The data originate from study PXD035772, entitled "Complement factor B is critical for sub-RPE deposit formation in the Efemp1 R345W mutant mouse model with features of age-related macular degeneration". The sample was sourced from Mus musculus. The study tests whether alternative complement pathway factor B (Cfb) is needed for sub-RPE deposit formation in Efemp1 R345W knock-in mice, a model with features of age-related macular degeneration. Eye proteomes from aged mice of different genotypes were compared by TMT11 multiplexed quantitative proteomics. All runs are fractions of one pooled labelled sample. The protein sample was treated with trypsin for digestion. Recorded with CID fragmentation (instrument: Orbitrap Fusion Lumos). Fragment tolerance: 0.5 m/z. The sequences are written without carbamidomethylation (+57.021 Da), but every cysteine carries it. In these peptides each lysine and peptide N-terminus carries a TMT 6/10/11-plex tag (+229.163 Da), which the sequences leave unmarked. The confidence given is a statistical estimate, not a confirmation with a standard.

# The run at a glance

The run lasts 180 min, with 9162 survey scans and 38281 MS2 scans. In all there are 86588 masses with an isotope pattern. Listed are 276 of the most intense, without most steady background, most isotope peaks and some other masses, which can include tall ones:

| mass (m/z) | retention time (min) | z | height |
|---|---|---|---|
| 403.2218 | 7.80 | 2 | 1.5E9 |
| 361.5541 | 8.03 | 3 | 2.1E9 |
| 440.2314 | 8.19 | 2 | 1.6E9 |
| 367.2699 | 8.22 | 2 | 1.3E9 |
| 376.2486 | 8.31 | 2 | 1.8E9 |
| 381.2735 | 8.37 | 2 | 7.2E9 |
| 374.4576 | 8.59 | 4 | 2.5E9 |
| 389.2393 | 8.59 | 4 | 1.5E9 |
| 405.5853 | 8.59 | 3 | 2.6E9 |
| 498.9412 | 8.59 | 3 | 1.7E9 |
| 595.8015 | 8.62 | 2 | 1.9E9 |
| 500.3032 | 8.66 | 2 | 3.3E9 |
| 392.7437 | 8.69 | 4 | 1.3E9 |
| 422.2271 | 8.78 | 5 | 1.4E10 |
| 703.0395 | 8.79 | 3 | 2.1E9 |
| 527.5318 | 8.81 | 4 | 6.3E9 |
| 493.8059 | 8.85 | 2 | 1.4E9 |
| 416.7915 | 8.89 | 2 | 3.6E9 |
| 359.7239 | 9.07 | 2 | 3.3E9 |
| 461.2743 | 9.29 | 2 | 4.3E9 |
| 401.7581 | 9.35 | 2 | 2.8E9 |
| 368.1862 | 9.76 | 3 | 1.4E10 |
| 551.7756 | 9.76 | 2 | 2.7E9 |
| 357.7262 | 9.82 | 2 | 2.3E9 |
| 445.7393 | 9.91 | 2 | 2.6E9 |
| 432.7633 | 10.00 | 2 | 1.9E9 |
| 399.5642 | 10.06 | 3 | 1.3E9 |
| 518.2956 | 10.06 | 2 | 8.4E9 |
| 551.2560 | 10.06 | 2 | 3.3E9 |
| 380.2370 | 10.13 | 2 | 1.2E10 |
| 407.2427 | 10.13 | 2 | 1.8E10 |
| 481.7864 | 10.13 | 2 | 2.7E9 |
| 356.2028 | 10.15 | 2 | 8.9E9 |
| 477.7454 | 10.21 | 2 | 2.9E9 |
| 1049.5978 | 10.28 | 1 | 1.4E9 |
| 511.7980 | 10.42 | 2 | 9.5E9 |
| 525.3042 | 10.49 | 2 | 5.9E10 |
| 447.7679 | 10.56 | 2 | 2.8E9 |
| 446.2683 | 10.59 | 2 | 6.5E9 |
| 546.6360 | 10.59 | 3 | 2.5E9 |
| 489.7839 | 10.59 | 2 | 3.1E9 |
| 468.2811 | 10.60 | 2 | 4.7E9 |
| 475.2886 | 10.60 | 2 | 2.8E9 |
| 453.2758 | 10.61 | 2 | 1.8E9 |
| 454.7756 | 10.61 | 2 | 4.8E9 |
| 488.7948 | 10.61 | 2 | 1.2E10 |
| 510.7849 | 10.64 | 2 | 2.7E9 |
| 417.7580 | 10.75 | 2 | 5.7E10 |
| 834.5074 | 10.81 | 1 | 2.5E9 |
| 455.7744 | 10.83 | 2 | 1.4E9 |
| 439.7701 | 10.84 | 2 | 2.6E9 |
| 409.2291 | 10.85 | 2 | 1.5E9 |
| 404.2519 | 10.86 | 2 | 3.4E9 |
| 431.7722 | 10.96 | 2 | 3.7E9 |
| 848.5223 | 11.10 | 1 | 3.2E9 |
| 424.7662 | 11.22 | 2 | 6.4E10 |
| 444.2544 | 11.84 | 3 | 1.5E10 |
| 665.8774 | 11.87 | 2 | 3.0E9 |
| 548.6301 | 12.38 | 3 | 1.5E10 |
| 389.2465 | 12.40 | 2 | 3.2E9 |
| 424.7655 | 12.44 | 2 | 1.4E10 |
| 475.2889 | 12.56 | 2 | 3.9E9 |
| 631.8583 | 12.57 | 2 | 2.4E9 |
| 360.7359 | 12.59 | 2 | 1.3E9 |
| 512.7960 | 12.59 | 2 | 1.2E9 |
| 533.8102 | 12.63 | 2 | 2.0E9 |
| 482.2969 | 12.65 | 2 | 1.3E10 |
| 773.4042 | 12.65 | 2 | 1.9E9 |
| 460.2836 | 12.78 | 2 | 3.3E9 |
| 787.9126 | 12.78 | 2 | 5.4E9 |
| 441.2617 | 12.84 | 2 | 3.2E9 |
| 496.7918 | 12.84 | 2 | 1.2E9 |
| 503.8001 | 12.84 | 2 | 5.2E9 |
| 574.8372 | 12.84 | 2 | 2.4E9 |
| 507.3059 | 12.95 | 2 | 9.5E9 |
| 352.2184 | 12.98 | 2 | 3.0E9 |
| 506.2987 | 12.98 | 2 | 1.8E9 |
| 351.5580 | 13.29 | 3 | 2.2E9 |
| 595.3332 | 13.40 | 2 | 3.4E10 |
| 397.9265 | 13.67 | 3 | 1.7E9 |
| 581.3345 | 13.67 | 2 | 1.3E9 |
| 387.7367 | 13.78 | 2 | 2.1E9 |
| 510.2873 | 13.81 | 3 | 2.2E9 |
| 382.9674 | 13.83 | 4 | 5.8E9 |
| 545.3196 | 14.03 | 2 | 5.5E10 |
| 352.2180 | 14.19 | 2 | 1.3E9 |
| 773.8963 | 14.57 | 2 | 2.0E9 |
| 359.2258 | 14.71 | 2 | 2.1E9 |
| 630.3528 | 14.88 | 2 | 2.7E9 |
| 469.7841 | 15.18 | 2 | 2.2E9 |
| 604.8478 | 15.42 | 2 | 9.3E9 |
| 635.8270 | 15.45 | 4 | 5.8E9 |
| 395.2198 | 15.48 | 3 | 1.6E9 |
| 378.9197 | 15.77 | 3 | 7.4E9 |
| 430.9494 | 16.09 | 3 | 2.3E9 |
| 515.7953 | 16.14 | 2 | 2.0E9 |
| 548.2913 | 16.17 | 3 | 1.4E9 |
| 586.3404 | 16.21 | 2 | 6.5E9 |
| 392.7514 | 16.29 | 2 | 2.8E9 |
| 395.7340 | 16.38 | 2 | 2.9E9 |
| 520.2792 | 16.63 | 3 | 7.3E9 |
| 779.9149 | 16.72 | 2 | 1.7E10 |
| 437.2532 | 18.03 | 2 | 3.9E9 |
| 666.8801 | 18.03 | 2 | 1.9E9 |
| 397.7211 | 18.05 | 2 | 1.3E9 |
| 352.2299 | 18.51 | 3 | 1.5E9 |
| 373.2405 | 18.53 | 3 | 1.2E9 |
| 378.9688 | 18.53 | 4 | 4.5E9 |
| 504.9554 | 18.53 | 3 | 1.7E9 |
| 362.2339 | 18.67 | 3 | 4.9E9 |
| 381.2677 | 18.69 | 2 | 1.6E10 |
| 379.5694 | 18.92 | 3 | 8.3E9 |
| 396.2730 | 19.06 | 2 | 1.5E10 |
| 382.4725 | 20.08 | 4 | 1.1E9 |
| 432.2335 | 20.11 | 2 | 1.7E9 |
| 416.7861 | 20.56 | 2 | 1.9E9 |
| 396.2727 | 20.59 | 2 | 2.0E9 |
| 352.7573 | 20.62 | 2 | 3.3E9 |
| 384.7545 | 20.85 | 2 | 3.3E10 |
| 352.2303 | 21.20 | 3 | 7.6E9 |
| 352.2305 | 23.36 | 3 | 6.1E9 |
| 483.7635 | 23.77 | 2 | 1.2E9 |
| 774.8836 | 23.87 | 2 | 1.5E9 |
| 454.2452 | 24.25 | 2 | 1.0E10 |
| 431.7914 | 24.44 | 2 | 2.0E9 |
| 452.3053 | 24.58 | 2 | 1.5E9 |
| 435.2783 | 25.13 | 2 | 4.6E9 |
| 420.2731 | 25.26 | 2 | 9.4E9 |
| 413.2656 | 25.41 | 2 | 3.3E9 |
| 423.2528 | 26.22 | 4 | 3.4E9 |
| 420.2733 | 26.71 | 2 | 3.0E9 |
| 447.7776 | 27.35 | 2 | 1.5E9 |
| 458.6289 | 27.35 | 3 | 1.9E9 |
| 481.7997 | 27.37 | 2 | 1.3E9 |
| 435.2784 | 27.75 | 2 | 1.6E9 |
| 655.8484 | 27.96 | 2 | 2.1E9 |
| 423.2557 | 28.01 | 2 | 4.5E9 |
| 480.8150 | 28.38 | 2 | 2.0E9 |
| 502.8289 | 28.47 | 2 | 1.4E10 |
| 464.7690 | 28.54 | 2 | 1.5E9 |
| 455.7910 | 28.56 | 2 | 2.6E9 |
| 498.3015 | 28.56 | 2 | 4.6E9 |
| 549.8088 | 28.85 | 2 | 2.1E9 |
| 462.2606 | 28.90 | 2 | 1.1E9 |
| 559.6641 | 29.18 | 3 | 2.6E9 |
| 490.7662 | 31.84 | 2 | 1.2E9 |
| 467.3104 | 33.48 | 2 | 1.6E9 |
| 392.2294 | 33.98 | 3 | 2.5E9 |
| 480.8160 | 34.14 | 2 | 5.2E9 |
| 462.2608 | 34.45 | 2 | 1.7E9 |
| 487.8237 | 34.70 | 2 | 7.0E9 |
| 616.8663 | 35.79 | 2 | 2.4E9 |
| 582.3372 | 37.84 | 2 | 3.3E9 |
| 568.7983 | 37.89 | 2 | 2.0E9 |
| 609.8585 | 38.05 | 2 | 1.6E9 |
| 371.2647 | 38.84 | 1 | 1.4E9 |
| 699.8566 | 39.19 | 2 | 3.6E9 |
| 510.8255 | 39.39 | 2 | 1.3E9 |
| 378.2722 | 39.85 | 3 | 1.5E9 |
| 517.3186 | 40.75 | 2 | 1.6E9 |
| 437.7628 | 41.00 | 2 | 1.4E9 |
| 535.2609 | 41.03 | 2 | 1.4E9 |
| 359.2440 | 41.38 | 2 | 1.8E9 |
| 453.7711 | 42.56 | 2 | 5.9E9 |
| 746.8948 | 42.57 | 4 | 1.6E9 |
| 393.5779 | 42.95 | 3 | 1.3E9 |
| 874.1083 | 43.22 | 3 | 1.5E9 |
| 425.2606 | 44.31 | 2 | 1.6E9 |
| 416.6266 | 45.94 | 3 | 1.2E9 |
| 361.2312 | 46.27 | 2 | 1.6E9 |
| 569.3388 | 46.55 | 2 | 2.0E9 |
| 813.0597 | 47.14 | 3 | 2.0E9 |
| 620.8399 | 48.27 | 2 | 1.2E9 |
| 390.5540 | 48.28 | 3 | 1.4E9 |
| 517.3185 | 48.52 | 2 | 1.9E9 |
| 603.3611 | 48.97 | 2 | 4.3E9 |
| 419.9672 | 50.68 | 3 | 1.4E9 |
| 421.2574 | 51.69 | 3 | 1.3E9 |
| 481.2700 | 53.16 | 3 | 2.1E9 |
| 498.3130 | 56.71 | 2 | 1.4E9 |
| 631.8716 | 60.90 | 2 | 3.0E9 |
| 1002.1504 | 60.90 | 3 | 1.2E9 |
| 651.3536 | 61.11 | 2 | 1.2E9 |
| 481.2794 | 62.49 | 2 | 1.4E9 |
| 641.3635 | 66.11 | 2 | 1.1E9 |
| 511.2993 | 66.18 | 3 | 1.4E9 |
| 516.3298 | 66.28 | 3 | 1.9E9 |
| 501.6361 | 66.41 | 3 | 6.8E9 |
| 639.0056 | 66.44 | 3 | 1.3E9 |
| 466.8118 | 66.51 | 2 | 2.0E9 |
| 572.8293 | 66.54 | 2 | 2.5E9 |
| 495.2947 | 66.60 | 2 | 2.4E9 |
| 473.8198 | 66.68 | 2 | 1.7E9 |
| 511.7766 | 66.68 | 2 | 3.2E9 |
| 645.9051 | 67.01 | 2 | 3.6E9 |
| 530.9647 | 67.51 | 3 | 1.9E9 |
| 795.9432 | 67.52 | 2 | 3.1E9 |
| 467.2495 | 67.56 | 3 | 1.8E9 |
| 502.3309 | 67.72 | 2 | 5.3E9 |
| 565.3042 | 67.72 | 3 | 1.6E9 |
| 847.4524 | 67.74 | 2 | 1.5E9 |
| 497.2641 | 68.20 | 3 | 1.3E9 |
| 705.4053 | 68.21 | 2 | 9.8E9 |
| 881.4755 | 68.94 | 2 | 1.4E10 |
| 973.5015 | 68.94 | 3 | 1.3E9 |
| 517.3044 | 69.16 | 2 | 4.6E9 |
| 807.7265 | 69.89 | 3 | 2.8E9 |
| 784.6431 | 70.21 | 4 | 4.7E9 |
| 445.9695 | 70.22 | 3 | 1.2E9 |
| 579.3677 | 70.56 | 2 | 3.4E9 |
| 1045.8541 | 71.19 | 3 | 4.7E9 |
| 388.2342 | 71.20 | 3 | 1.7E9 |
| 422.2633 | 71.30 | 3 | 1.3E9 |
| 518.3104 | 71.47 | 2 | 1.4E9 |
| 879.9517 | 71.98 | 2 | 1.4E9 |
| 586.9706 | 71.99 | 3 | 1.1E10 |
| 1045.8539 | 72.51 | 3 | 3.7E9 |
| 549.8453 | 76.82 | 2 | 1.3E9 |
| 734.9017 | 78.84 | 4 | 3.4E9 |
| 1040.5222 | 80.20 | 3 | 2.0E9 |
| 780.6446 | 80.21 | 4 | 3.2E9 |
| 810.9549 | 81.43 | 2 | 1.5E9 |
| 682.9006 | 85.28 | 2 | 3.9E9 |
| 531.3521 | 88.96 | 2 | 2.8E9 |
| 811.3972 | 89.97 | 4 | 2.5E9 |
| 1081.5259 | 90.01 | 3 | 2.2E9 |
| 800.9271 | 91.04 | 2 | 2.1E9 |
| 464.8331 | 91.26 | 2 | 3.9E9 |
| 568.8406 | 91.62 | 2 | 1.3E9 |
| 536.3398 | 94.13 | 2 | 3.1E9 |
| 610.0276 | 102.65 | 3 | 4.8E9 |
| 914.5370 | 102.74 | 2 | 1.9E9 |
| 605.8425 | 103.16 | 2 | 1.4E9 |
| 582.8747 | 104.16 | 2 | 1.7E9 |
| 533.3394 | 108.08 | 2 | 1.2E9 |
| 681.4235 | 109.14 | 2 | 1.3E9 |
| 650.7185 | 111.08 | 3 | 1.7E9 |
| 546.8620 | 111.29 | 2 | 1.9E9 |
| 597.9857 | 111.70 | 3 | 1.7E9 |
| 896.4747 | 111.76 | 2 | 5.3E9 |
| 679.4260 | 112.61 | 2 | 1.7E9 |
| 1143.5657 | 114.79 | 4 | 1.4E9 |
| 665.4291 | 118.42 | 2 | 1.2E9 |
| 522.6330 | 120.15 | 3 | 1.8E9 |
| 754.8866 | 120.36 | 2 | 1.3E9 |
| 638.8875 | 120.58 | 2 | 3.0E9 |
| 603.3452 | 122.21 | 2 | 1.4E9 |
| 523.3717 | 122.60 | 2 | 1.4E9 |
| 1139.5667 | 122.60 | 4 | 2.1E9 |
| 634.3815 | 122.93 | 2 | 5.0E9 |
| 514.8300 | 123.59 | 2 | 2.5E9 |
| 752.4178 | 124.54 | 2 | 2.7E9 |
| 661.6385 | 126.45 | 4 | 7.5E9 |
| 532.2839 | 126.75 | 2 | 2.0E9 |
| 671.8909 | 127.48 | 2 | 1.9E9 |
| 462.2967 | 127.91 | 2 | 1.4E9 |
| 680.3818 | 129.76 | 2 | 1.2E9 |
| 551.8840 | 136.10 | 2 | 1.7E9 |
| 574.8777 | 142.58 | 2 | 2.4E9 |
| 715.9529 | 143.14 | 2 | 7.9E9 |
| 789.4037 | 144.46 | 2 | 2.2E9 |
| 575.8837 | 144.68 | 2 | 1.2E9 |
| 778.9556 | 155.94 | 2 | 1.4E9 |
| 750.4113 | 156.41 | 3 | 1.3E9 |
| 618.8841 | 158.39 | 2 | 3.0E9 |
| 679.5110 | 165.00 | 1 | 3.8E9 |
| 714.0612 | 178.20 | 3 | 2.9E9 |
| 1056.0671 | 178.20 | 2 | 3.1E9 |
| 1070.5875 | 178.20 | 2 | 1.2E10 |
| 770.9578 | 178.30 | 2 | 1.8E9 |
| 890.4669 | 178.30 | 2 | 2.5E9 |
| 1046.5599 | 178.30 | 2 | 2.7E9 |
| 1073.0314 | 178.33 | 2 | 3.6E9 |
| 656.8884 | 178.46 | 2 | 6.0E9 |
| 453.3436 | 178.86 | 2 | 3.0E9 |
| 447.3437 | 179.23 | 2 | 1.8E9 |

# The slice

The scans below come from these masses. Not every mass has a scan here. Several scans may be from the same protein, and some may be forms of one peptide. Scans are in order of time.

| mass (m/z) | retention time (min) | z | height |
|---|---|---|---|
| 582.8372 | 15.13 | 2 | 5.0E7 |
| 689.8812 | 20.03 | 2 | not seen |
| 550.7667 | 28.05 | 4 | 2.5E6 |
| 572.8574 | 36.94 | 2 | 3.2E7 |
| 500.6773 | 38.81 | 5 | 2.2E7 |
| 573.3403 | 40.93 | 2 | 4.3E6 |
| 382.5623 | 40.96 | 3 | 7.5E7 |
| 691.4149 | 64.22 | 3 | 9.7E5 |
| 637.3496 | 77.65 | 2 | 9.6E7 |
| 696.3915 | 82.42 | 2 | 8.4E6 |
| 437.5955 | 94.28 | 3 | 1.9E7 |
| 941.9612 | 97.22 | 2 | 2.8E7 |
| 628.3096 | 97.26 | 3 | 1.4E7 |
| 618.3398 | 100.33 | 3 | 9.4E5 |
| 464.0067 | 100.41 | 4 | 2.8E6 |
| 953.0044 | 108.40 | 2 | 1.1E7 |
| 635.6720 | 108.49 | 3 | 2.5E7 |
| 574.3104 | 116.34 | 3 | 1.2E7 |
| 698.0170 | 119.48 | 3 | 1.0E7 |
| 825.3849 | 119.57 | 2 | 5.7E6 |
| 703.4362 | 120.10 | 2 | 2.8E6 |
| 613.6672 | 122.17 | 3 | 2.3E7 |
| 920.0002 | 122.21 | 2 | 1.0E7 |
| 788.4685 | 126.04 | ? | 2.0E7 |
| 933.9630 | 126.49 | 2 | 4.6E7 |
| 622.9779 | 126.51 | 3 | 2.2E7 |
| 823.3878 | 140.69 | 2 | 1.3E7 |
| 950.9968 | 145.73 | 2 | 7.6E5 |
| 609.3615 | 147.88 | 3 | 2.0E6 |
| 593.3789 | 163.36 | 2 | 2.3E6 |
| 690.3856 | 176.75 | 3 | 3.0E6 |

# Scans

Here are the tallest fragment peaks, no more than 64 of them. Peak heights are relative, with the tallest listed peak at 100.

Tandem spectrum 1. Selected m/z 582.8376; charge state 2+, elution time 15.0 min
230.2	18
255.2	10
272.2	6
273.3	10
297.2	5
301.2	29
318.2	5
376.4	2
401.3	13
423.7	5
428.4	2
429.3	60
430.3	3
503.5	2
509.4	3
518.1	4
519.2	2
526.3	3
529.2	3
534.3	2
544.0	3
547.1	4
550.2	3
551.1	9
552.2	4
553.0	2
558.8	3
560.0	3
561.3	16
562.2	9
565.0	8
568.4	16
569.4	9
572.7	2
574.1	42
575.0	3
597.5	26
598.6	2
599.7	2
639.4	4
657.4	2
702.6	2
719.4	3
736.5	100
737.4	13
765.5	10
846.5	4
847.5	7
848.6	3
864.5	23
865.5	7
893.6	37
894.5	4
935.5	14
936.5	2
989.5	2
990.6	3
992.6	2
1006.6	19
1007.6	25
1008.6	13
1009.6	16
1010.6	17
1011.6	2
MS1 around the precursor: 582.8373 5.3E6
First choice: AQPAPAQPR
Match probability: 99%
Other possibilities: none
Source protein: Egl nine homolog 1 (Egln1, Q91YE3)
Annotated peaks: y2-NH3+ 255.2; y2+ 272.2; a1+ 273.3; b1+ 301.2; a2+ 401.3; b2+ 429.3; b2+ iso1 430.3; b3-NH3+ 509.4; b3+ 526.3; y5+ 568.4; precursor-H2O++ 574.1; b4+ 597.5; b4+ iso1 598.6; y6+ 639.4; y7-NH3+ 719.4; y7+ 736.5; y7+ iso1 737.4; b6+ 765.5; y8-H2O+ 846.5; y8-NH3+ 847.5; y8-NH3+ iso1 848.6; y8+ 864.5; y8+ iso1 865.5; b7+ 893.6; b7+ iso1 894.5; b8+ 990.6

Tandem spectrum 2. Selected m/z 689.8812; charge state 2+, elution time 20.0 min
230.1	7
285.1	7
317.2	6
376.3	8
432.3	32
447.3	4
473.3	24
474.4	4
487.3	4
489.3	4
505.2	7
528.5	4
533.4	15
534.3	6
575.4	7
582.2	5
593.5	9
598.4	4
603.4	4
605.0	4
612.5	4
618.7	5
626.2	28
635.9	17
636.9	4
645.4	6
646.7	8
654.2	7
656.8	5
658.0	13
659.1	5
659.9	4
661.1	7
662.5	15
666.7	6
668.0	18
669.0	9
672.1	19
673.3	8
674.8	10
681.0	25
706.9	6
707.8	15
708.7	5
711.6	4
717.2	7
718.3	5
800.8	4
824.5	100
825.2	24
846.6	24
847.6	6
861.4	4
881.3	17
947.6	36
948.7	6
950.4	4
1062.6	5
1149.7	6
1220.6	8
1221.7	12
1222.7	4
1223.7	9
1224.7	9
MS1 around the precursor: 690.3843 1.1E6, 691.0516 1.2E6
First choice: SDTPSSGAAK
Match probability: 99%
Other possibilities: none
Source protein: Myosin XVIIIb (Myo18b, E9PV66)
Annotated peaks: b1+ 317.2; y1+ 376.3; b2+ 432.3; y2+ 447.3; b3+ 533.4; b3+ iso1 534.3; y4+ 575.4; y5-NH3+ 645.4; y5+ 662.5; precursor-H2O++ 681.0; y7+ 846.6; y7+ iso1 847.6; b7+ 861.4; y8+ 947.6; y8+ iso1 948.7; y9+ 1062.6

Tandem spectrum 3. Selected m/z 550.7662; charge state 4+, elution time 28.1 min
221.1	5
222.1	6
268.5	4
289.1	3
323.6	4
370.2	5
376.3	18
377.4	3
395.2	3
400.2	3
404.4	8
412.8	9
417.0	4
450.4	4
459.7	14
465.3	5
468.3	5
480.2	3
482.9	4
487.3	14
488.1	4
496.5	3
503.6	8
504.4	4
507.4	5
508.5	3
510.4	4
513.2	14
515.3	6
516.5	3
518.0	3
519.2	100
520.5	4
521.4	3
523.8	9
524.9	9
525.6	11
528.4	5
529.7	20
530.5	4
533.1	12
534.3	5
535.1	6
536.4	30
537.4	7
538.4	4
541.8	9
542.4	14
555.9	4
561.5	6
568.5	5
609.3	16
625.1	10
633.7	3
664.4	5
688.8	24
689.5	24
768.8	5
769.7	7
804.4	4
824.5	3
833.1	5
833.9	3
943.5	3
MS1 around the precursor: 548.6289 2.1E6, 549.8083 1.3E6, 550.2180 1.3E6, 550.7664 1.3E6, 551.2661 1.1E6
First choice: GHAVCDHELQCQCK
Match probability: 85%
Other possibilities: none
Source protein: Disintegrin and metalloproteinase domain-containing protein 28 (Adam28, Q9JLN6)
Annotated peaks: y1+ 376.3; y1+ iso1 377.4; y4++ 412.8; b10+++ 459.7; b11+++ 513.2; y2-NH3+ 519.2; y2+ 536.4; y2+ iso1 537.4; b13+++ 609.3; b9++ 625.1; y3+ 664.4; b10++ 688.8; y4+ 824.5

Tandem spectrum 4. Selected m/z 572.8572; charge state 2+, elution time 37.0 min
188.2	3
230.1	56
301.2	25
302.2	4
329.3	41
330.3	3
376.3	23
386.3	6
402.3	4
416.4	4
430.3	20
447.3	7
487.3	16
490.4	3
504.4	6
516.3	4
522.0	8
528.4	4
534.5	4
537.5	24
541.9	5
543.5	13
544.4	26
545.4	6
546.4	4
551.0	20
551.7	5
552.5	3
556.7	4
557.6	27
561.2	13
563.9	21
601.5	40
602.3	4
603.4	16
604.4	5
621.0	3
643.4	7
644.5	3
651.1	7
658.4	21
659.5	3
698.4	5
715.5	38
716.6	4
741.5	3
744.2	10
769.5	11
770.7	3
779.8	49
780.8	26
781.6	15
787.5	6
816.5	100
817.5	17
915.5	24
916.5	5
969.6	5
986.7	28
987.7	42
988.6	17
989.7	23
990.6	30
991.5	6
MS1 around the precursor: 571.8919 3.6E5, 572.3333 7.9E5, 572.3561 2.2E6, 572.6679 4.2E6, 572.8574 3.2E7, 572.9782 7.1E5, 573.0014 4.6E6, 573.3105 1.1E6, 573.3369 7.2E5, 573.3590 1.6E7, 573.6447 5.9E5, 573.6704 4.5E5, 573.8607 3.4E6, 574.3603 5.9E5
First choice: VTGGPGAK
Match probability: 99%
Other possibilities: none
Source protein: Olfactomedin-like protein 3 (Olfml3, Q8BK62)
Annotated peaks: a1+ 301.2; b1+ 329.3; y1+ 376.3; a2+ 402.3; b2+ 430.3; y2+ 447.3; b3+ 487.3; y3+ 504.4; b4+ 544.4; b4+ iso1 545.4; precursor-H2O++ 563.9; y4+ 601.5; y4+ iso1 602.3; y5+ 658.4; y5+ iso1 659.5; y6+ 715.5; y6+ iso1 716.6; a7+ 741.5; b7+ 769.5; y7+ 816.5; y7+ iso1 817.5

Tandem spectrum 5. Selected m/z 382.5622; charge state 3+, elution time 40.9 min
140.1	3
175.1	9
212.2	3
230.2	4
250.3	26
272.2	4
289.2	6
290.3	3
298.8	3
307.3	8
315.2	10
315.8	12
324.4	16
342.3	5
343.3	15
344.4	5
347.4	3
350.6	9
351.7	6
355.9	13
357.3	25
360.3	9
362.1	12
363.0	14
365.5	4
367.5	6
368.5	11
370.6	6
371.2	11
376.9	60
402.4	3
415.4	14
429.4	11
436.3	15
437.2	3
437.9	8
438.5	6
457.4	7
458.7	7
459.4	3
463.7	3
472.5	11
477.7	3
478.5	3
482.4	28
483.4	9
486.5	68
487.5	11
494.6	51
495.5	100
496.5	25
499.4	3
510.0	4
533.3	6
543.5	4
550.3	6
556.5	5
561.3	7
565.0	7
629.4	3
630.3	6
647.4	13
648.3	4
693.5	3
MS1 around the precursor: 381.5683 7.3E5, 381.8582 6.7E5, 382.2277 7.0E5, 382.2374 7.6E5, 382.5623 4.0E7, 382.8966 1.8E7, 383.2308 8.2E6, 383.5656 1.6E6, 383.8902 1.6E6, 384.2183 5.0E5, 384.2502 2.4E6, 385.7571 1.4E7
First choice: LRPNFNR
Match probability: 99%
Other possibilities: none
Source protein: Myozenin-3 (Myoz3, Q8R4E4)
Annotated peaks: y1+ 175.1; b2++ 250.3; y2+ 289.2; y5++ 324.4; b1+ 343.3; b4++ 355.9; precursor-H2O+++ 376.9; y6++ 402.4; b5++ 429.4; y3+ 436.3; y3+ iso1 437.2; b2-NH3+ 482.4; b2-NH3+ iso1 483.4; b6++ 486.5; b2+ 499.4; y4+ 550.3; y5+ 647.4; y5+ iso1 648.3

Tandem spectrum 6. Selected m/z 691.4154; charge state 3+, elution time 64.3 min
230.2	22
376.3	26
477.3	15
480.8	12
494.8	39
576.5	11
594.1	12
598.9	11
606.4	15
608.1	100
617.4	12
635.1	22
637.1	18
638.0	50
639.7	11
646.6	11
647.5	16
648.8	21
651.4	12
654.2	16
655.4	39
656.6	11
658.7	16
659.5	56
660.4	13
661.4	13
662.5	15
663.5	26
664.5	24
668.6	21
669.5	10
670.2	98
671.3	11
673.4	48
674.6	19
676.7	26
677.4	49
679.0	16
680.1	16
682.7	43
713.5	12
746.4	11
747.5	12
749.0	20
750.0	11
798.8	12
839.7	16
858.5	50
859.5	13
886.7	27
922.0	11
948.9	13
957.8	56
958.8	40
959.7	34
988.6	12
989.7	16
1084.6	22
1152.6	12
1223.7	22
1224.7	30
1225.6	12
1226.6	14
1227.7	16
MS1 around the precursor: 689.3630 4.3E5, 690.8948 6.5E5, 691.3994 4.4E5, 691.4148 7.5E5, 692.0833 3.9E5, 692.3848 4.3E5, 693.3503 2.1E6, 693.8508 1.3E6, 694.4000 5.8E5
First choice: ATTAGKPEPNAVTK
Match probability: 99%
Other possibilities: none
Source protein: Microtubule-associated protein 4 (Map4, P27546)
Annotated peaks: y1+ 376.3; y2+ 477.3; y7++ or b6++ 494.8; y3+ 576.5; b8-H2O++ 598.9; b8++ 608.1; y4+ 647.5; b10++ 713.5; b11++ 749.0; b12++ 798.8; y6+ 858.5; y6+ iso1 859.5; y13++ 886.7; b6+ 988.6; y8+ 1084.6

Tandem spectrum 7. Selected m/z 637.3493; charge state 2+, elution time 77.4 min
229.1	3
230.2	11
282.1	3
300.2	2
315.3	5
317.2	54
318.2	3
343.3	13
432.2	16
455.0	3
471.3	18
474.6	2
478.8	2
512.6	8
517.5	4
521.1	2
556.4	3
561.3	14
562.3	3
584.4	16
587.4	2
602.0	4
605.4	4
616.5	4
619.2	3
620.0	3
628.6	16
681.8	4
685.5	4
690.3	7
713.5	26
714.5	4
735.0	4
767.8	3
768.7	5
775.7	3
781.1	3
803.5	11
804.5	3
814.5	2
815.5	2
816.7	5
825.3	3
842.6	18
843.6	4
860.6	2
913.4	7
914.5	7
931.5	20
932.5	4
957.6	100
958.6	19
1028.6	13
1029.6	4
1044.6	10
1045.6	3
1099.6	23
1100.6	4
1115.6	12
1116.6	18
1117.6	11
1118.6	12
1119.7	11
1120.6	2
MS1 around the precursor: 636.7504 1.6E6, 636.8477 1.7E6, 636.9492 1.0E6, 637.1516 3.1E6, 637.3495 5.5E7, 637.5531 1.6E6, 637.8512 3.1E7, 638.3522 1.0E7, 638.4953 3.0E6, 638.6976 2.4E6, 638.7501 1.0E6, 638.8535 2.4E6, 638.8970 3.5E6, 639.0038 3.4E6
First choice: LQIEEDAAR
Match probability: 99%
Other possibilities: none
Source protein: Envoplakin (Evpl, Q9D952)
Annotated peaks: y2-NH3+ 229.1; y3-NH3+ 300.2; a1+ 315.3; y3+ 317.2; b1+ 343.3; y4+ 432.2; b2+ 471.3; a3+ 556.4; y5+ 561.3; y5+ iso1 562.3; b3+ 584.4; precursor-H2O++ 628.6; a4+ 685.5; y6+ 690.3; b4+ 713.5; b4+ iso1 714.5; y7+ 803.5; y7+ iso1 804.5; a5+ 814.5; b5+ 842.6; b5+ iso1 843.6; y8-H2O+ 913.4; y8-NH3+ 914.5; y8+ 931.5; y8+ iso1 932.5; b6+ 957.6; b6+ iso1 958.6; b7+ 1028.6; b7+ iso1 1029.6; b8+ 1099.6; b8+ iso1 1100.6

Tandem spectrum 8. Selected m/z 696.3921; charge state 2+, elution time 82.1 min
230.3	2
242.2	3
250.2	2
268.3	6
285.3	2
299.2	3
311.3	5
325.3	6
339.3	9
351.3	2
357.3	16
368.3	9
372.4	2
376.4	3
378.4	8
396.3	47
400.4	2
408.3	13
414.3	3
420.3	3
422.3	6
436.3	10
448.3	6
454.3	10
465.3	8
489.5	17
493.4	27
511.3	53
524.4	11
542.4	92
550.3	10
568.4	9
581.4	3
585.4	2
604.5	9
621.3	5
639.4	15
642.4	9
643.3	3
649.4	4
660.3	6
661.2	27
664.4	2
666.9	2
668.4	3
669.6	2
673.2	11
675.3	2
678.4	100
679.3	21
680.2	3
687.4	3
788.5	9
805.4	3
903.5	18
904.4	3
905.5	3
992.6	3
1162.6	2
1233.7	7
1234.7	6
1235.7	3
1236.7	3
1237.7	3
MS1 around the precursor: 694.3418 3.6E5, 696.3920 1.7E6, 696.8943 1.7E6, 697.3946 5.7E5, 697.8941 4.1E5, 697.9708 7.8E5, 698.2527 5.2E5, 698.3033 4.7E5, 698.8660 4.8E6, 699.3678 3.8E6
First choice: GLSGEDDLK
Match probability: 90%
Other possibilities: none
Source protein: Stefin-3 (Stfa3, P35173)
Annotated peaks: a2+ 372.4; y1+ 376.4; b2+ 400.4; y2+ 489.5; y3+ 604.5; precursor-H2O++ 687.4; b6+ 788.5; b7+ 903.5; b7+ iso1 904.4; y7+ 992.6

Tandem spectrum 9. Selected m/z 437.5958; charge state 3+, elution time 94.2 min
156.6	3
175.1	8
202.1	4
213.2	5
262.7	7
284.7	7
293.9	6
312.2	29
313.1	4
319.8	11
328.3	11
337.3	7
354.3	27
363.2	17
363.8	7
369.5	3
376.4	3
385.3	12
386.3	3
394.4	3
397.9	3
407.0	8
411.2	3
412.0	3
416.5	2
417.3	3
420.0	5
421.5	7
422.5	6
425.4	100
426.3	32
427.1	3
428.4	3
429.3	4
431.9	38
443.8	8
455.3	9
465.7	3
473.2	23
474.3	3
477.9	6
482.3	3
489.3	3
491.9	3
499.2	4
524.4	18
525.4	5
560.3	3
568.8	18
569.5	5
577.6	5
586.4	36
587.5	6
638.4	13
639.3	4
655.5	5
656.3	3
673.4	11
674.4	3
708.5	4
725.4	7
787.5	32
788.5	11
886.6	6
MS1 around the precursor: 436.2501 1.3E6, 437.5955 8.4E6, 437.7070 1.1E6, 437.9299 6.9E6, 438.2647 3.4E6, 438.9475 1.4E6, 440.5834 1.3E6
First choice: GVSLSNVIHR
Match probability: 99%
Other possibilities: none
Source protein: Serpin B5 (Serpinb5, P70124)
Annotated peaks: y1+ 175.1; y2+ 312.2; y5++ 319.8; b5-H2O++ 328.3; y6-H2O++ 354.3; y6++ 363.2; b6-H2O++ 385.3; y3+ 425.4; y3+ iso1 426.3; precursor-H2O+++ 431.9; b7++ 443.8; b3-H2O+ 455.3; b3+ 473.2; b3+ iso1 474.3; y4+ 524.4; y4+ iso1 525.4; b9++ 568.8; b4+ 586.4; b4+ iso1 587.5; y5+ 638.4; y5+ iso1 639.3; b5+ 673.4; b5+ iso1 674.4; y6+ 725.4; b6+ 787.5; b6+ iso1 788.5; b7+ 886.6

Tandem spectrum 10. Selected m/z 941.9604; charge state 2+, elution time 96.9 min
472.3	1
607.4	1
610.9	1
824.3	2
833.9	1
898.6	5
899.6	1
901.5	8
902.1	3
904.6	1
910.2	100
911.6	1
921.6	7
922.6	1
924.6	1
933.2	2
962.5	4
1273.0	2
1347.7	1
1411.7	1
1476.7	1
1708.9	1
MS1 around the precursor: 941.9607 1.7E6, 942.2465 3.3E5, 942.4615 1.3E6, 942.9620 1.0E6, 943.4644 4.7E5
First choice: IENNM(ox)DQSVGFVER
Match probability: 90%
Other possibilities: none
Source protein: Isoform 3B of Syntaxin-3 (Stx3, Q64704-2) (or a close relative)
Annotated peaks: b2+ 472.3; y5+ 607.4; y8+ 921.6; y8+ iso1 922.6; b6+ 962.5; b13+ 1708.9

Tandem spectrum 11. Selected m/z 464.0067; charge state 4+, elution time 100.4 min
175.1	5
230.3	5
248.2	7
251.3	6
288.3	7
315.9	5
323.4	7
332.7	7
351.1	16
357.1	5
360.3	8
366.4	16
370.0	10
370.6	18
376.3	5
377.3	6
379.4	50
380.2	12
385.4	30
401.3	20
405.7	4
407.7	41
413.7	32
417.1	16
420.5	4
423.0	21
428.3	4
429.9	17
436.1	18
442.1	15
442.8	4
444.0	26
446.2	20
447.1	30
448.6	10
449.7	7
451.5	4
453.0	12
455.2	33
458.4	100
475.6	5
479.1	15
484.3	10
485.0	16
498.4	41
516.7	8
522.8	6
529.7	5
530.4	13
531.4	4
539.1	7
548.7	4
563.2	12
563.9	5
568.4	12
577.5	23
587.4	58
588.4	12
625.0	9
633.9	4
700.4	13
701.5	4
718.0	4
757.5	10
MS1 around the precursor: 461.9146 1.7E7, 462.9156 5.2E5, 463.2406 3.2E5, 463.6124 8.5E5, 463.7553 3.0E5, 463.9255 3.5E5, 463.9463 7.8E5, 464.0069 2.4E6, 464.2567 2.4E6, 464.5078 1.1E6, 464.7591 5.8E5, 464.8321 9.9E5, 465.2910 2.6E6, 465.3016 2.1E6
First choice: RDEEVHTGLGELLR
Match probability: 99%
Other possibilities: none
Source protein: Serpin H1 (Serpinh1, P19324)
Annotated peaks: y1+ 175.1; y2+ 288.3; y7++ 379.4; b8+++ 385.4; y3+ 401.3; y8++ or b5++ 429.9; b2-NH3+ or y13-H2O+++ 484.3; y9++ or b6++ 498.4; y4+ 530.4; y4+ iso1 531.4; b8-H2O++ 568.4; b8++ 577.5; y5+ 587.4; y5+ iso1 588.4; b9-H2O++ 625.0; b9++ 633.9; y6+ 700.4; y6+ iso1 701.5; y7+ 757.5

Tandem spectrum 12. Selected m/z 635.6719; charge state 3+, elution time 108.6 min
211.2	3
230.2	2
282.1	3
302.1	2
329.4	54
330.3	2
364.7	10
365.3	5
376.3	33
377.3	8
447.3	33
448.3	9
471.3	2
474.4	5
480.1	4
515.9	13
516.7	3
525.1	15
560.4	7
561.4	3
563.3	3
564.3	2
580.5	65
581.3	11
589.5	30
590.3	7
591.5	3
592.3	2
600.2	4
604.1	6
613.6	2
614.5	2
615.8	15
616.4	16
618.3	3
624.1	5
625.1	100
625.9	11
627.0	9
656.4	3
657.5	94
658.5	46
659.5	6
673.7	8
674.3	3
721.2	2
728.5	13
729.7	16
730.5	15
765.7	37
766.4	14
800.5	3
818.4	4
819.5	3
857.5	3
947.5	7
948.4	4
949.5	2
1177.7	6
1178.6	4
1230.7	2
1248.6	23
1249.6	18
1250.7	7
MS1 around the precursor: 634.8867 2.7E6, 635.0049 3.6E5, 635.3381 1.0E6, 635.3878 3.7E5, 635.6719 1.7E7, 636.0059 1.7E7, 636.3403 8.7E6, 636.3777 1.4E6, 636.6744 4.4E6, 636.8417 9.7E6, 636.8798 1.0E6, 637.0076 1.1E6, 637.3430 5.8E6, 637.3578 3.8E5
First choice: DMSPSAETEAPLAK
Match probability: 99%
Other possibilities: none
Source protein: Microtubule-associated protein 4 (Map4, P27546)
Annotated peaks: y4++ 329.4; y5++ 364.7; y1+ 376.3; y1+ iso1 377.3; y2+ 447.3; y2+ iso1 448.3; b7++ 474.4; y7++ 480.1; b8-H2O++ 515.9; b8++ 525.1; y3+ 560.4; y3+ iso1 561.4; b3+ 563.3; b9++ 589.5; b10-H2O++ 615.8; b10++ 625.1; y4+ 657.5; y4+ iso1 658.5; b11++ 673.7; y5+ 728.5; b12++ 729.7; b13++ 765.7; b6+ 818.4; y6+ 857.5; b7+ 947.5; b7+ iso1 948.4; b9+ 1177.7; b9+ iso1 1178.6; b10+ 1248.6; b10+ iso1 1249.6

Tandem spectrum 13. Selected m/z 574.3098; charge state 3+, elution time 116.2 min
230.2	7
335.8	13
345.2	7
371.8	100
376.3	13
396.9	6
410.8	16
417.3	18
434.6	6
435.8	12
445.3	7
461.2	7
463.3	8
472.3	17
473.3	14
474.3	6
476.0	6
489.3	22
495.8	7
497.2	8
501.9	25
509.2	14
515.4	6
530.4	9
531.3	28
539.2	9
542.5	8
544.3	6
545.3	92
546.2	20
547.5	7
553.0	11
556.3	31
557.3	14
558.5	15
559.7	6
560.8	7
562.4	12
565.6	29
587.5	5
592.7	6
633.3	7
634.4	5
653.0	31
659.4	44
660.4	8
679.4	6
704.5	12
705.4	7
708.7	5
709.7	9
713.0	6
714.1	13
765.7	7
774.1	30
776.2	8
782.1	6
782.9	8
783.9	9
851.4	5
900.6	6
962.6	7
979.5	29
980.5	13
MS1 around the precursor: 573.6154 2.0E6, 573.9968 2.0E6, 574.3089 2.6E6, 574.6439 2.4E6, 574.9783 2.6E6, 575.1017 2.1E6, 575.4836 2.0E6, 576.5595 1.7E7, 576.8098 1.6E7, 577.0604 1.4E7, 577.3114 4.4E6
First choice: RQIDQFASEIER
Match probability: 99%
Other possibilities: none
Source protein: Dehydrogenase/reductase SDR family member 6 (Bdh2, Q8JZV9)
Annotated peaks: b4++ 371.8; y3+ 417.3; b5++ 435.8; b6++ 509.2; b7++ 545.3; y5+ 633.3; b9++ 653.0; y11-H2O++ 659.4; y6+ 704.5; y6+ iso1 705.4; b10++ 709.7; b11++ 774.1; y7+ 851.4; y8+ 979.5; y8+ iso1 980.5

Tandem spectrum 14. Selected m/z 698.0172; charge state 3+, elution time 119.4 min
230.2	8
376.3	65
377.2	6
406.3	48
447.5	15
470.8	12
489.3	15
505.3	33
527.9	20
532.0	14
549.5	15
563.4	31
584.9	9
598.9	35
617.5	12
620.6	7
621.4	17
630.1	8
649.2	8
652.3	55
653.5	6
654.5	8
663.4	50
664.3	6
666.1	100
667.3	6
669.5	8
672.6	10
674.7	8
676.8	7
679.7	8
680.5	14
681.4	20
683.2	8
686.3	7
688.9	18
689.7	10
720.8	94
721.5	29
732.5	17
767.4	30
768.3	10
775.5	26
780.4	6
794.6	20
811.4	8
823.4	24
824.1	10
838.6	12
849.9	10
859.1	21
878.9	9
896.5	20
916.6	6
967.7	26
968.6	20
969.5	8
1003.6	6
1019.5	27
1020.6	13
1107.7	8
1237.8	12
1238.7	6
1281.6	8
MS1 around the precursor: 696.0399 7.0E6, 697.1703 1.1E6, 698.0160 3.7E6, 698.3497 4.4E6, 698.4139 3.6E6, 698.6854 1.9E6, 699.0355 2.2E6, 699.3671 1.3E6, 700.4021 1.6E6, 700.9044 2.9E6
First choice: RYFDENAAEDFEK
Match probability: 99%
Other possibilities: none
Source protein: Ubiquitin carboxyl-terminal hydrolase 15 (Usp15, Q8R5H1)
Annotated peaks: y1+ 376.3; y1+ iso1 377.2; b4++ 406.3; b5++ 470.8; y2+ 505.3; b6++ 527.9; b2+ 549.5; b7++ 563.4; b8++ 598.9; y3+ 652.3; y3+ iso1 653.5; b9-H2O++ 654.5; b9++ 663.4; b10++ 720.8; y4+ 767.4; y4+ iso1 768.3; b11++ 794.6; b4+ 811.4; b12-H2O++ 849.9; b12++ 859.1; y5+ 896.5; y9+ 1281.6

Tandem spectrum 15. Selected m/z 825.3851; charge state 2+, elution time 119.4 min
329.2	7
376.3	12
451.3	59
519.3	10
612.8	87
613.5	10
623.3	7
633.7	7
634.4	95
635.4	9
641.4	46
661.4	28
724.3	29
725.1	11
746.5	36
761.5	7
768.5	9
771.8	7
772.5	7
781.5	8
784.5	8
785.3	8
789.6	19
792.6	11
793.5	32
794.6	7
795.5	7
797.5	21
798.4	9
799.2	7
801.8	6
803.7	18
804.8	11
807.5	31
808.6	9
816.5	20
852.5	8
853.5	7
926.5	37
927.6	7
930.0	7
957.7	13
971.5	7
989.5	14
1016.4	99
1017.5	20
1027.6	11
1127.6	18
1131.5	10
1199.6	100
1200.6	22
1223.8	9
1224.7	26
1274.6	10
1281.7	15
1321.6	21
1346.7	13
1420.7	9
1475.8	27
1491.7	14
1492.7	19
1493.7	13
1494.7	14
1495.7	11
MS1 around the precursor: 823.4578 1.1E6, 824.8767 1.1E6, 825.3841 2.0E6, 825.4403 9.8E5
First choice: VW(kyn)DYETGDFER
Match probability: 90%
Other possibilities: none
Source protein: Platelet-activating factor acetylhydrolase IB subunit beta (Pafah1b1, P63005)
Annotated peaks: b1+ 329.2; y3+ 451.3; b2+ 519.3; y5+ 623.3; b3+ 634.4; b3+ iso1 635.4; y10++ 661.4; y6+ 724.3; y6+ iso1 725.1; b4+ 797.5; b4+ iso1 798.4; precursor-H2O++ 816.5; b5+ 926.5; b5+ iso1 927.6; y8+ 1016.4; y8+ iso1 1017.5; b6+ 1027.6; y9+ 1131.5; b8+ 1199.6; b8+ iso1 1200.6; y10+ 1321.6; b9+ 1346.7; b10+ 1475.8

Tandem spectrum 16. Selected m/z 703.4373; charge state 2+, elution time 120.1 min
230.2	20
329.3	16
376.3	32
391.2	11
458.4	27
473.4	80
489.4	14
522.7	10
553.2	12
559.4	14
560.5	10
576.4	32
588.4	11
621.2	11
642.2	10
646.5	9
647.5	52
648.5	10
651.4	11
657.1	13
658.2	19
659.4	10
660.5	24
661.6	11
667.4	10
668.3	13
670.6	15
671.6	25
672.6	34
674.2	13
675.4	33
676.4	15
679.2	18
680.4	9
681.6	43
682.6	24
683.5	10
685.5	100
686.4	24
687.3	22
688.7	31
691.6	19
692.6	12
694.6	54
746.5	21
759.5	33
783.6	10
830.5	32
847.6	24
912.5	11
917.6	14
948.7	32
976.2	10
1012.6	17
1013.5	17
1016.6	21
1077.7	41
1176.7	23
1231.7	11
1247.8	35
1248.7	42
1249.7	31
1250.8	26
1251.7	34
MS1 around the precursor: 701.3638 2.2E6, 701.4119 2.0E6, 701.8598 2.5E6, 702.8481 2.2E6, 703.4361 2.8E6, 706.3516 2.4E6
First choice: VETTVASLK
Match probability: 99%
Other possibilities: none
Source protein: Tumor protein D53 (Tpd52l1, O54818)
Annotated peaks: b1+ 329.3; y1+ 376.3; b2+ 458.4; y2+ 489.4; b3+ 559.4; y3+ 576.4; y4+ 647.5; y4+ iso1 648.5; b4+ 660.5; b4+ iso1 661.6; precursor-H2O++ 694.6; y5+ 746.5; b5+ 759.5; b6+ 830.5; y6+ 847.6; b7+ 917.6; y7+ 948.7; b8-H2O+ 1012.6; y8+ 1077.7

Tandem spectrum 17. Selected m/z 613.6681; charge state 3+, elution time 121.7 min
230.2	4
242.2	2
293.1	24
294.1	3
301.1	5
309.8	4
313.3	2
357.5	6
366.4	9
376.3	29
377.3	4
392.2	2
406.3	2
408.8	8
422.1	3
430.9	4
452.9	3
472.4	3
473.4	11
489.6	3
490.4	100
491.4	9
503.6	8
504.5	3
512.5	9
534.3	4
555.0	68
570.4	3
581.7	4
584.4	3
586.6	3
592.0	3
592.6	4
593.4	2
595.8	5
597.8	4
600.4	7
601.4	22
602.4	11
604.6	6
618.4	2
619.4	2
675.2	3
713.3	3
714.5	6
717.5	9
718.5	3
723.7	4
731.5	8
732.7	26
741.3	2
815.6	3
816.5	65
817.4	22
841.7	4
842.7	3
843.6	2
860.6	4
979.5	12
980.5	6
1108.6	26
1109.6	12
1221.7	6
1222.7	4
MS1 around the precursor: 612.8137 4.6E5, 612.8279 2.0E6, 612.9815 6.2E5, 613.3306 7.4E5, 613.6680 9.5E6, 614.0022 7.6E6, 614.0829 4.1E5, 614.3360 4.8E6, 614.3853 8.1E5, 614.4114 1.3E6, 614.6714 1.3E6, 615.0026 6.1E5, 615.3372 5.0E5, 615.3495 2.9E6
First choice: ATEDAVYELQNK
Match probability: 98%
Other possibilities: none
Source protein: Envoplakin (Evpl, Q9D952)
Annotated peaks: y3++ 309.8; y4++ 366.4; y1+ 376.3; y1+ iso1 377.3; b6++ 408.8; y5++ 430.9; y2-H2O+ 472.4; y2-NH3+ 473.4; y2+ 490.4; y2+ iso1 491.4; y6++ 512.5; b8++ 555.0; y3-H2O+ 600.4; y3-NH3+ 601.4; y3-NH3+ iso1 602.4; y3+ 618.4; y4-NH3+ 714.5; b5+ 717.5; b5+ iso1 718.5; y4+ 731.5; b11++ 732.7; b6+ 816.5; b6+ iso1 817.4; y5+ 860.6; b7+ 979.5; b7+ iso1 980.5; b8+ 1108.6; b8+ iso1 1109.6; b9+ 1221.7; b9+ iso1 1222.7

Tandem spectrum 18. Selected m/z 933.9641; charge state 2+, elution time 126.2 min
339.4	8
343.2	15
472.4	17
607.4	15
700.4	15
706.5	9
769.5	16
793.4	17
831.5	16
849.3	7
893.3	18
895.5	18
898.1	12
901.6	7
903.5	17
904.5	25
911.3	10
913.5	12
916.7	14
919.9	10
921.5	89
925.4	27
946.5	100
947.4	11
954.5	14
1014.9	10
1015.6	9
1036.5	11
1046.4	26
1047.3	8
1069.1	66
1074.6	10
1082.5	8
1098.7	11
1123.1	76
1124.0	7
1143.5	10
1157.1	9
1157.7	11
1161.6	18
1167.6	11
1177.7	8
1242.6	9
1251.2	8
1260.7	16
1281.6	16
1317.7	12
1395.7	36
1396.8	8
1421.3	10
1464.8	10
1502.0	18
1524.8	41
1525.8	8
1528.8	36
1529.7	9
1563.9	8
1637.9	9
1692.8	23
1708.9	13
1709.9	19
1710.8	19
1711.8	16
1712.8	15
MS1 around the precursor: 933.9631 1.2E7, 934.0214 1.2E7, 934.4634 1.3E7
Relative to scan 10, the neutral mass is about 15.99 Da lighter. Shared peaks include scan 10's b2+, y5+ and y8+. Moved by the same mass: that scan's b6+ to 946.5, b13+ to 1692.8.
First choice: IENNMDQSVGFVER
Match probability: 99%
Other possibilities: none
Source protein: Isoform 3B of Syntaxin-3 (Stx3, Q64704-2) (or a close relative)
Annotated peaks: b1+ 343.2; b2+ 472.4; y5+ 607.4; b4+ 700.4; y6+ 706.5; y7+ 793.4; b5+ 831.5; y8-H2O+ 903.5; y8-NH3+ 904.5; y8+ 921.5; b6+ 946.5; b6+ iso1 947.4; y9+ 1036.5; b7+ 1074.6; b8-H2O+ 1143.5; b8+ 1161.6; y10+ 1167.6; b9-H2O+ 1242.6; b9+ 1260.7; y11+ 1281.6; b10+ 1317.7; y12+ 1395.7; y12+ iso1 1396.8; b11+ 1464.8; y13+ 1524.8; y13+ iso1 1525.8; b12+ 1563.9; b13+ 1692.8

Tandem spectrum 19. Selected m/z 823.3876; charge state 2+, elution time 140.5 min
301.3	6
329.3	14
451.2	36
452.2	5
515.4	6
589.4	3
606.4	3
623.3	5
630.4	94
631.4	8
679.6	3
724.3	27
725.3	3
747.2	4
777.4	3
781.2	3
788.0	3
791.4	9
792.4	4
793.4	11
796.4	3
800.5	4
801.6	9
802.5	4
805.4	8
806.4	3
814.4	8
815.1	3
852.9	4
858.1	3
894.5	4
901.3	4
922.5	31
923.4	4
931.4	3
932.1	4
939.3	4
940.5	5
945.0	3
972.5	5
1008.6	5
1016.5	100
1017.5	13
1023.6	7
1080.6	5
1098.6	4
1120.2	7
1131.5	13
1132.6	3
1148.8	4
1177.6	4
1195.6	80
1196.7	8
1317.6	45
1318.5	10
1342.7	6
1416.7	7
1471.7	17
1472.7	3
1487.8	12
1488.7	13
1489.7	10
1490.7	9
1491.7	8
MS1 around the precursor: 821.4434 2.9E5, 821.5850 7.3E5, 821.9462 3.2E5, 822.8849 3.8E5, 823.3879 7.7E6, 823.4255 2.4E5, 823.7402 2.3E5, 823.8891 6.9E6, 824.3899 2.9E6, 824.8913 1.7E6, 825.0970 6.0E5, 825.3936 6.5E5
Compared with scan 15, this peptide measures about 3.99 Da lighter. The peaks in common include scan 15's b1+, y3+, y5+, y6+, y8+ and y9+. Shifted by that mass: scan 15's b2+ to 515.4, b3+ to 630.4, b4+ to 793.4, b5+ to 922.5, b6+ to 1023.6.
First choice: VWDYETGDFER
Match probability: 99%
Other possibilities: none
Source protein: Platelet-activating factor acetylhydrolase IB subunit beta (Pafah1b1, P63005)
Annotated peaks: a1+ 301.3; b1+ 329.3; y3+ 451.2; y3+ iso1 452.2; b2+ 515.4; y5-NH3+ 606.4; y5+ 623.3; b3+ 630.4; b3+ iso1 631.4; y6+ 724.3; y6+ iso1 725.3; b4+ 793.4; precursor-H2O++ 814.4; b5+ 922.5; b5+ iso1 923.4; y8+ 1016.5; y8+ iso1 1017.5; b6+ 1023.6; b7+ 1080.6; y9+ 1131.5; y9+ iso1 1132.6; b8-H2O+ 1177.6; b8+ 1195.6; b8+ iso1 1196.7; y10+ 1317.6; y10+ iso1 1318.5; b9+ 1342.7; b10+ 1471.7; b10+ iso1 1472.7

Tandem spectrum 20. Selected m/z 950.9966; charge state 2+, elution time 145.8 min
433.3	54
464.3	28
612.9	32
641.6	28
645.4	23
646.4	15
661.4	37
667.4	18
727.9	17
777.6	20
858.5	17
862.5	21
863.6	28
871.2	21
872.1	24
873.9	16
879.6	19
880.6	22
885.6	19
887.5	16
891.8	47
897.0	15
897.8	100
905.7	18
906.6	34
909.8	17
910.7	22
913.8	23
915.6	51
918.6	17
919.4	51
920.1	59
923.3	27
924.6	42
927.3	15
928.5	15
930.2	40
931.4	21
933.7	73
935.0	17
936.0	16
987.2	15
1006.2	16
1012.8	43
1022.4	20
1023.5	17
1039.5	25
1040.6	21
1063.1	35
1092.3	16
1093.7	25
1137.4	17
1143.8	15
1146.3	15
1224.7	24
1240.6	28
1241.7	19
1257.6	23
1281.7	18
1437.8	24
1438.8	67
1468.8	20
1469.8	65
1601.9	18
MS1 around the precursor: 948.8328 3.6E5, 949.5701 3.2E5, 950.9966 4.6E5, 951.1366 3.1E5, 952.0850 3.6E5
First choice: AYPTSICFSPDGK
Match probability: 90%
Other possibilities: none
Source protein: Peptidylprolyl isomerase domain and WD repeat-containing protein 1 (Ppwd1, Q8CEC6)
Annotated peaks: y2+ 433.3; b2+ 464.3; y4+ 645.4; b6+ 862.5; y6+ 879.6; b7+ 1022.4; y7+ 1039.5; y11+ 1437.8; b11+ 1468.8

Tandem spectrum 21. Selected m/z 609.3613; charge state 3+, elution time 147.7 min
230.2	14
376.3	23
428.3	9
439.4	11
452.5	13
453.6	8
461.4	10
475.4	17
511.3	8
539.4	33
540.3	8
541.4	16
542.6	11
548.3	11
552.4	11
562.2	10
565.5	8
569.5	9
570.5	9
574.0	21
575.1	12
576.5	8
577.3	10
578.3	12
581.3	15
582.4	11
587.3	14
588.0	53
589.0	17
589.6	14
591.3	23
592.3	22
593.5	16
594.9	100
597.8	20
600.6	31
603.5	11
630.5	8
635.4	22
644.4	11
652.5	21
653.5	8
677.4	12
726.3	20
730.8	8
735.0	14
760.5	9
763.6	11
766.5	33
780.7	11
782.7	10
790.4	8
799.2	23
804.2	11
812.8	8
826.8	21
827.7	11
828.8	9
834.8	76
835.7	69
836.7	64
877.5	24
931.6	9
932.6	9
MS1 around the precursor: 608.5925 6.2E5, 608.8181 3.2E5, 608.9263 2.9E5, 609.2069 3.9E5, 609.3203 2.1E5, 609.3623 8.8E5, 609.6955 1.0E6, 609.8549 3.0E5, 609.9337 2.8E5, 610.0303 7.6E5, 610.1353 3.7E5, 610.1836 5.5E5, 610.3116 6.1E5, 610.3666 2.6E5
First choice: AFRPFTPQIYK
Match probability: 98%
Other possibilities: none
Source protein: Lipopolysaccharide-binding protein (Lbp, Q61805)
Annotated peaks: y1+ 376.3; y5++ 439.4; b6++ 475.4; y2+ 539.4; y2+ iso1 540.3; a3+ 576.5; b8++ 588.0; b9++ 644.4; y3+ 652.5; y3+ iso1 653.5; y10++ 763.6; y4+ 780.7; y5+ 877.5

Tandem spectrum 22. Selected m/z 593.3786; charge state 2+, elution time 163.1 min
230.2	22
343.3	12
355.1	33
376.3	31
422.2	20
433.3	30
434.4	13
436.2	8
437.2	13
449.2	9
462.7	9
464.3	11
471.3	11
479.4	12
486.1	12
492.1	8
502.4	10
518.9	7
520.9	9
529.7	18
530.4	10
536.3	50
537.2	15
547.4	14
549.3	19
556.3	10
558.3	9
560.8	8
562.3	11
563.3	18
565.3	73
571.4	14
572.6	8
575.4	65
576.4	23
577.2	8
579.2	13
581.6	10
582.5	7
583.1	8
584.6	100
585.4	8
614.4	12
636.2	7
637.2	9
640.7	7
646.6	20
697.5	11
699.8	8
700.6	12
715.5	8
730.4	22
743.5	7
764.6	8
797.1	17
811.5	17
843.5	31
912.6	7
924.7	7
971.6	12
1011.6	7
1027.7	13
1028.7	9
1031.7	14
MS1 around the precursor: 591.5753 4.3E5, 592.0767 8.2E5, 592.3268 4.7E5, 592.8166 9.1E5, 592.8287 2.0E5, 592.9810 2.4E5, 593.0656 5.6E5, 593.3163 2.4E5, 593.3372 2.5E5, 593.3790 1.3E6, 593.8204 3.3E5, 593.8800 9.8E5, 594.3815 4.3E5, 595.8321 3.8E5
First choice: LQLLNLSR
Match probability: 99%
Other possibilities: none
Source protein: Carboxypeptidase N subunit 2 (Cpn2, Q9DBB9)
Annotated peaks: b1+ 343.3; y7++ 422.2; b2+ 471.3; a3+ 556.3; precursor-H2O++ 584.6; b4+ 697.5; y6+ 715.5; b5+ 811.5; y7+ 843.5; b6+ 924.7; b7+ 1011.6

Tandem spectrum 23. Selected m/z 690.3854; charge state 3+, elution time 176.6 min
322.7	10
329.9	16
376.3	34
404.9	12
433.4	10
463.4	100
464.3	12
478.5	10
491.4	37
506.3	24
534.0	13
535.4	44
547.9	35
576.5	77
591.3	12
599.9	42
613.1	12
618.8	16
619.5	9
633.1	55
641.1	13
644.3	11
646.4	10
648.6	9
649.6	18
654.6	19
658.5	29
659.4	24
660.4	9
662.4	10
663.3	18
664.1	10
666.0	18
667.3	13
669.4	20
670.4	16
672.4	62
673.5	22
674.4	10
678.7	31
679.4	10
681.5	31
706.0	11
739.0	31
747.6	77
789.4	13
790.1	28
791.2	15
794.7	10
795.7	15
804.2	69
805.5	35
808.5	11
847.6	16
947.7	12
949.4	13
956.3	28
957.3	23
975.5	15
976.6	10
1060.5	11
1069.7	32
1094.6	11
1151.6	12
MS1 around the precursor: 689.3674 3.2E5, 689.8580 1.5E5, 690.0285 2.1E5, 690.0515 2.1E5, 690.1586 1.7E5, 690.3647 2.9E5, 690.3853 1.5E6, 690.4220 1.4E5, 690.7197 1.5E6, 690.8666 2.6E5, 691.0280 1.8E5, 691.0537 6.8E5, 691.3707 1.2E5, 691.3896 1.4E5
First choice: REEFW(kyn)LGLDNLSK
Match probability: 85%
Other possibilities: none
Source protein: Tenascin (Tnc, Q80YX1)
Annotated peaks: b3++ 322.7; y1+ 376.3; y2+ 463.4; y2+ iso1 464.3; b5++ 491.4; b6++ 547.9; y3+ or b7++ 576.5; b8++ 633.1; b3+ 644.3; b9-H2O++ 681.5; b10++ 747.6; b11++ 804.2; y5+ 805.5; b12++ 847.6; y7+ 975.5; y7+ iso1 976.6; b6+ 1094.6; b7+ 1151.6

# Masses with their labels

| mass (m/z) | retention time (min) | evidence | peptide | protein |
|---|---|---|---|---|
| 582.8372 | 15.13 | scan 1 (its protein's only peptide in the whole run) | AQPAPAQPR | Egln1 (rests on one peptide) |
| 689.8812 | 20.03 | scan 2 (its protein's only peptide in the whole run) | SDTPSSGAAK | Myo18b (rests on one peptide) |
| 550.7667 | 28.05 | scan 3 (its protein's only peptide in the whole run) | GHAVCDHELQCQCK | Adam28 (rests on one peptide) |
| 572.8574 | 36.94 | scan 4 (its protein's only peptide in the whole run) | VTGGPGAK | Olfml3 (rests on one peptide) |
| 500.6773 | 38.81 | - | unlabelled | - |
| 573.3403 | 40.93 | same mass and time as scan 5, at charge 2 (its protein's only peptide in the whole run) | LRPNFNR | Myoz3 (rests on one peptide) |
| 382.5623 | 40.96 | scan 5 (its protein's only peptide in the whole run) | LRPNFNR | Myoz3 (rests on one peptide) |
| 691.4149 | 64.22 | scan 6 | ATTAGKPEPNAVTK | Map4 |
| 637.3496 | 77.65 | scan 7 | LQIEEDAAR | Evpl |
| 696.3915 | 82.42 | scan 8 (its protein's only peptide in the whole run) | GLSGEDDLK | Stfa3 (rests on one peptide) |
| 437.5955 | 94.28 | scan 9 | GVSLSNVIHR | Serpinb5 |
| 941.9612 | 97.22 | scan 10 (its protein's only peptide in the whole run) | IENNM(ox)DQSVGFVER | Stx3 (or a close relative) (rests on one peptide) |
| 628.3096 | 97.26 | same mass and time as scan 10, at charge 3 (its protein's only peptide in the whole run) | IENNM(ox)DQSVGFVER | Stx3 (or a close relative) (rests on one peptide) |
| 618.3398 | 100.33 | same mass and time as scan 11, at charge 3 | RDEEVHTGLGELLR | Serpinh1 |
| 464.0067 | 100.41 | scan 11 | RDEEVHTGLGELLR | Serpinh1 |
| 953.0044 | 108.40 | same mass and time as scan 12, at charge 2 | DMSPSAETEAPLAK | Map4 |
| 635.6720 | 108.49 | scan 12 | DMSPSAETEAPLAK | Map4 |
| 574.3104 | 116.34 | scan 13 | RQIDQFASEIER | Bdh2 |
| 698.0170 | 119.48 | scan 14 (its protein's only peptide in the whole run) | RYFDENAAEDFEK | Usp15 (rests on one peptide) |
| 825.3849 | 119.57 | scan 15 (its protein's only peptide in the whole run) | VW(kyn)DYETGDFER | Pafah1b1 (rests on one peptide) |
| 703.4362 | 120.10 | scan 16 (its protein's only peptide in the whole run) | VETTVASLK | Tpd52l1 (rests on one peptide) |
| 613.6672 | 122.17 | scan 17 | ATEDAVYELQNK | Evpl |
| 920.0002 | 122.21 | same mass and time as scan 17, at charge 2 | ATEDAVYELQNK | Evpl |
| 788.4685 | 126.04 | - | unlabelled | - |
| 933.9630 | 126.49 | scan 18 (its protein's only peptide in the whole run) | IENNMDQSVGFVER | Stx3 (or a close relative) (rests on one peptide) |
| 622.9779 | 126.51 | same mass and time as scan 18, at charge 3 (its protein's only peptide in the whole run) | IENNMDQSVGFVER | Stx3 (or a close relative) (rests on one peptide) |
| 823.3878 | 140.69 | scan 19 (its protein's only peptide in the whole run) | VWDYETGDFER | Pafah1b1 (rests on one peptide) |
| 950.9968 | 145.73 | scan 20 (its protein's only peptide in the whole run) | AYPTSICFSPDGK | Ppwd1 (rests on one peptide) |
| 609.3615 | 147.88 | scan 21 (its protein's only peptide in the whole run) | AFRPFTPQIYK | Lbp (rests on one peptide) |
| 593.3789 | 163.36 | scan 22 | LQLLNLSR | Cpn2 |
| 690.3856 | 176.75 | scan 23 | REEFW(kyn)LGLDNLSK | Tnc |

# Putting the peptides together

- Scans 6 and 12: 2 peptides of Microtubule-associated protein 4 (Map4, P27546). These scans cover residues 515-528 and 936-949 of its 1125 residues.
- Scans 7 and 17: 2 peptides of Envoplakin (Evpl, Q9D952). These scans cover residues 1098-1106 and 1347-1358 of its 2035 residues.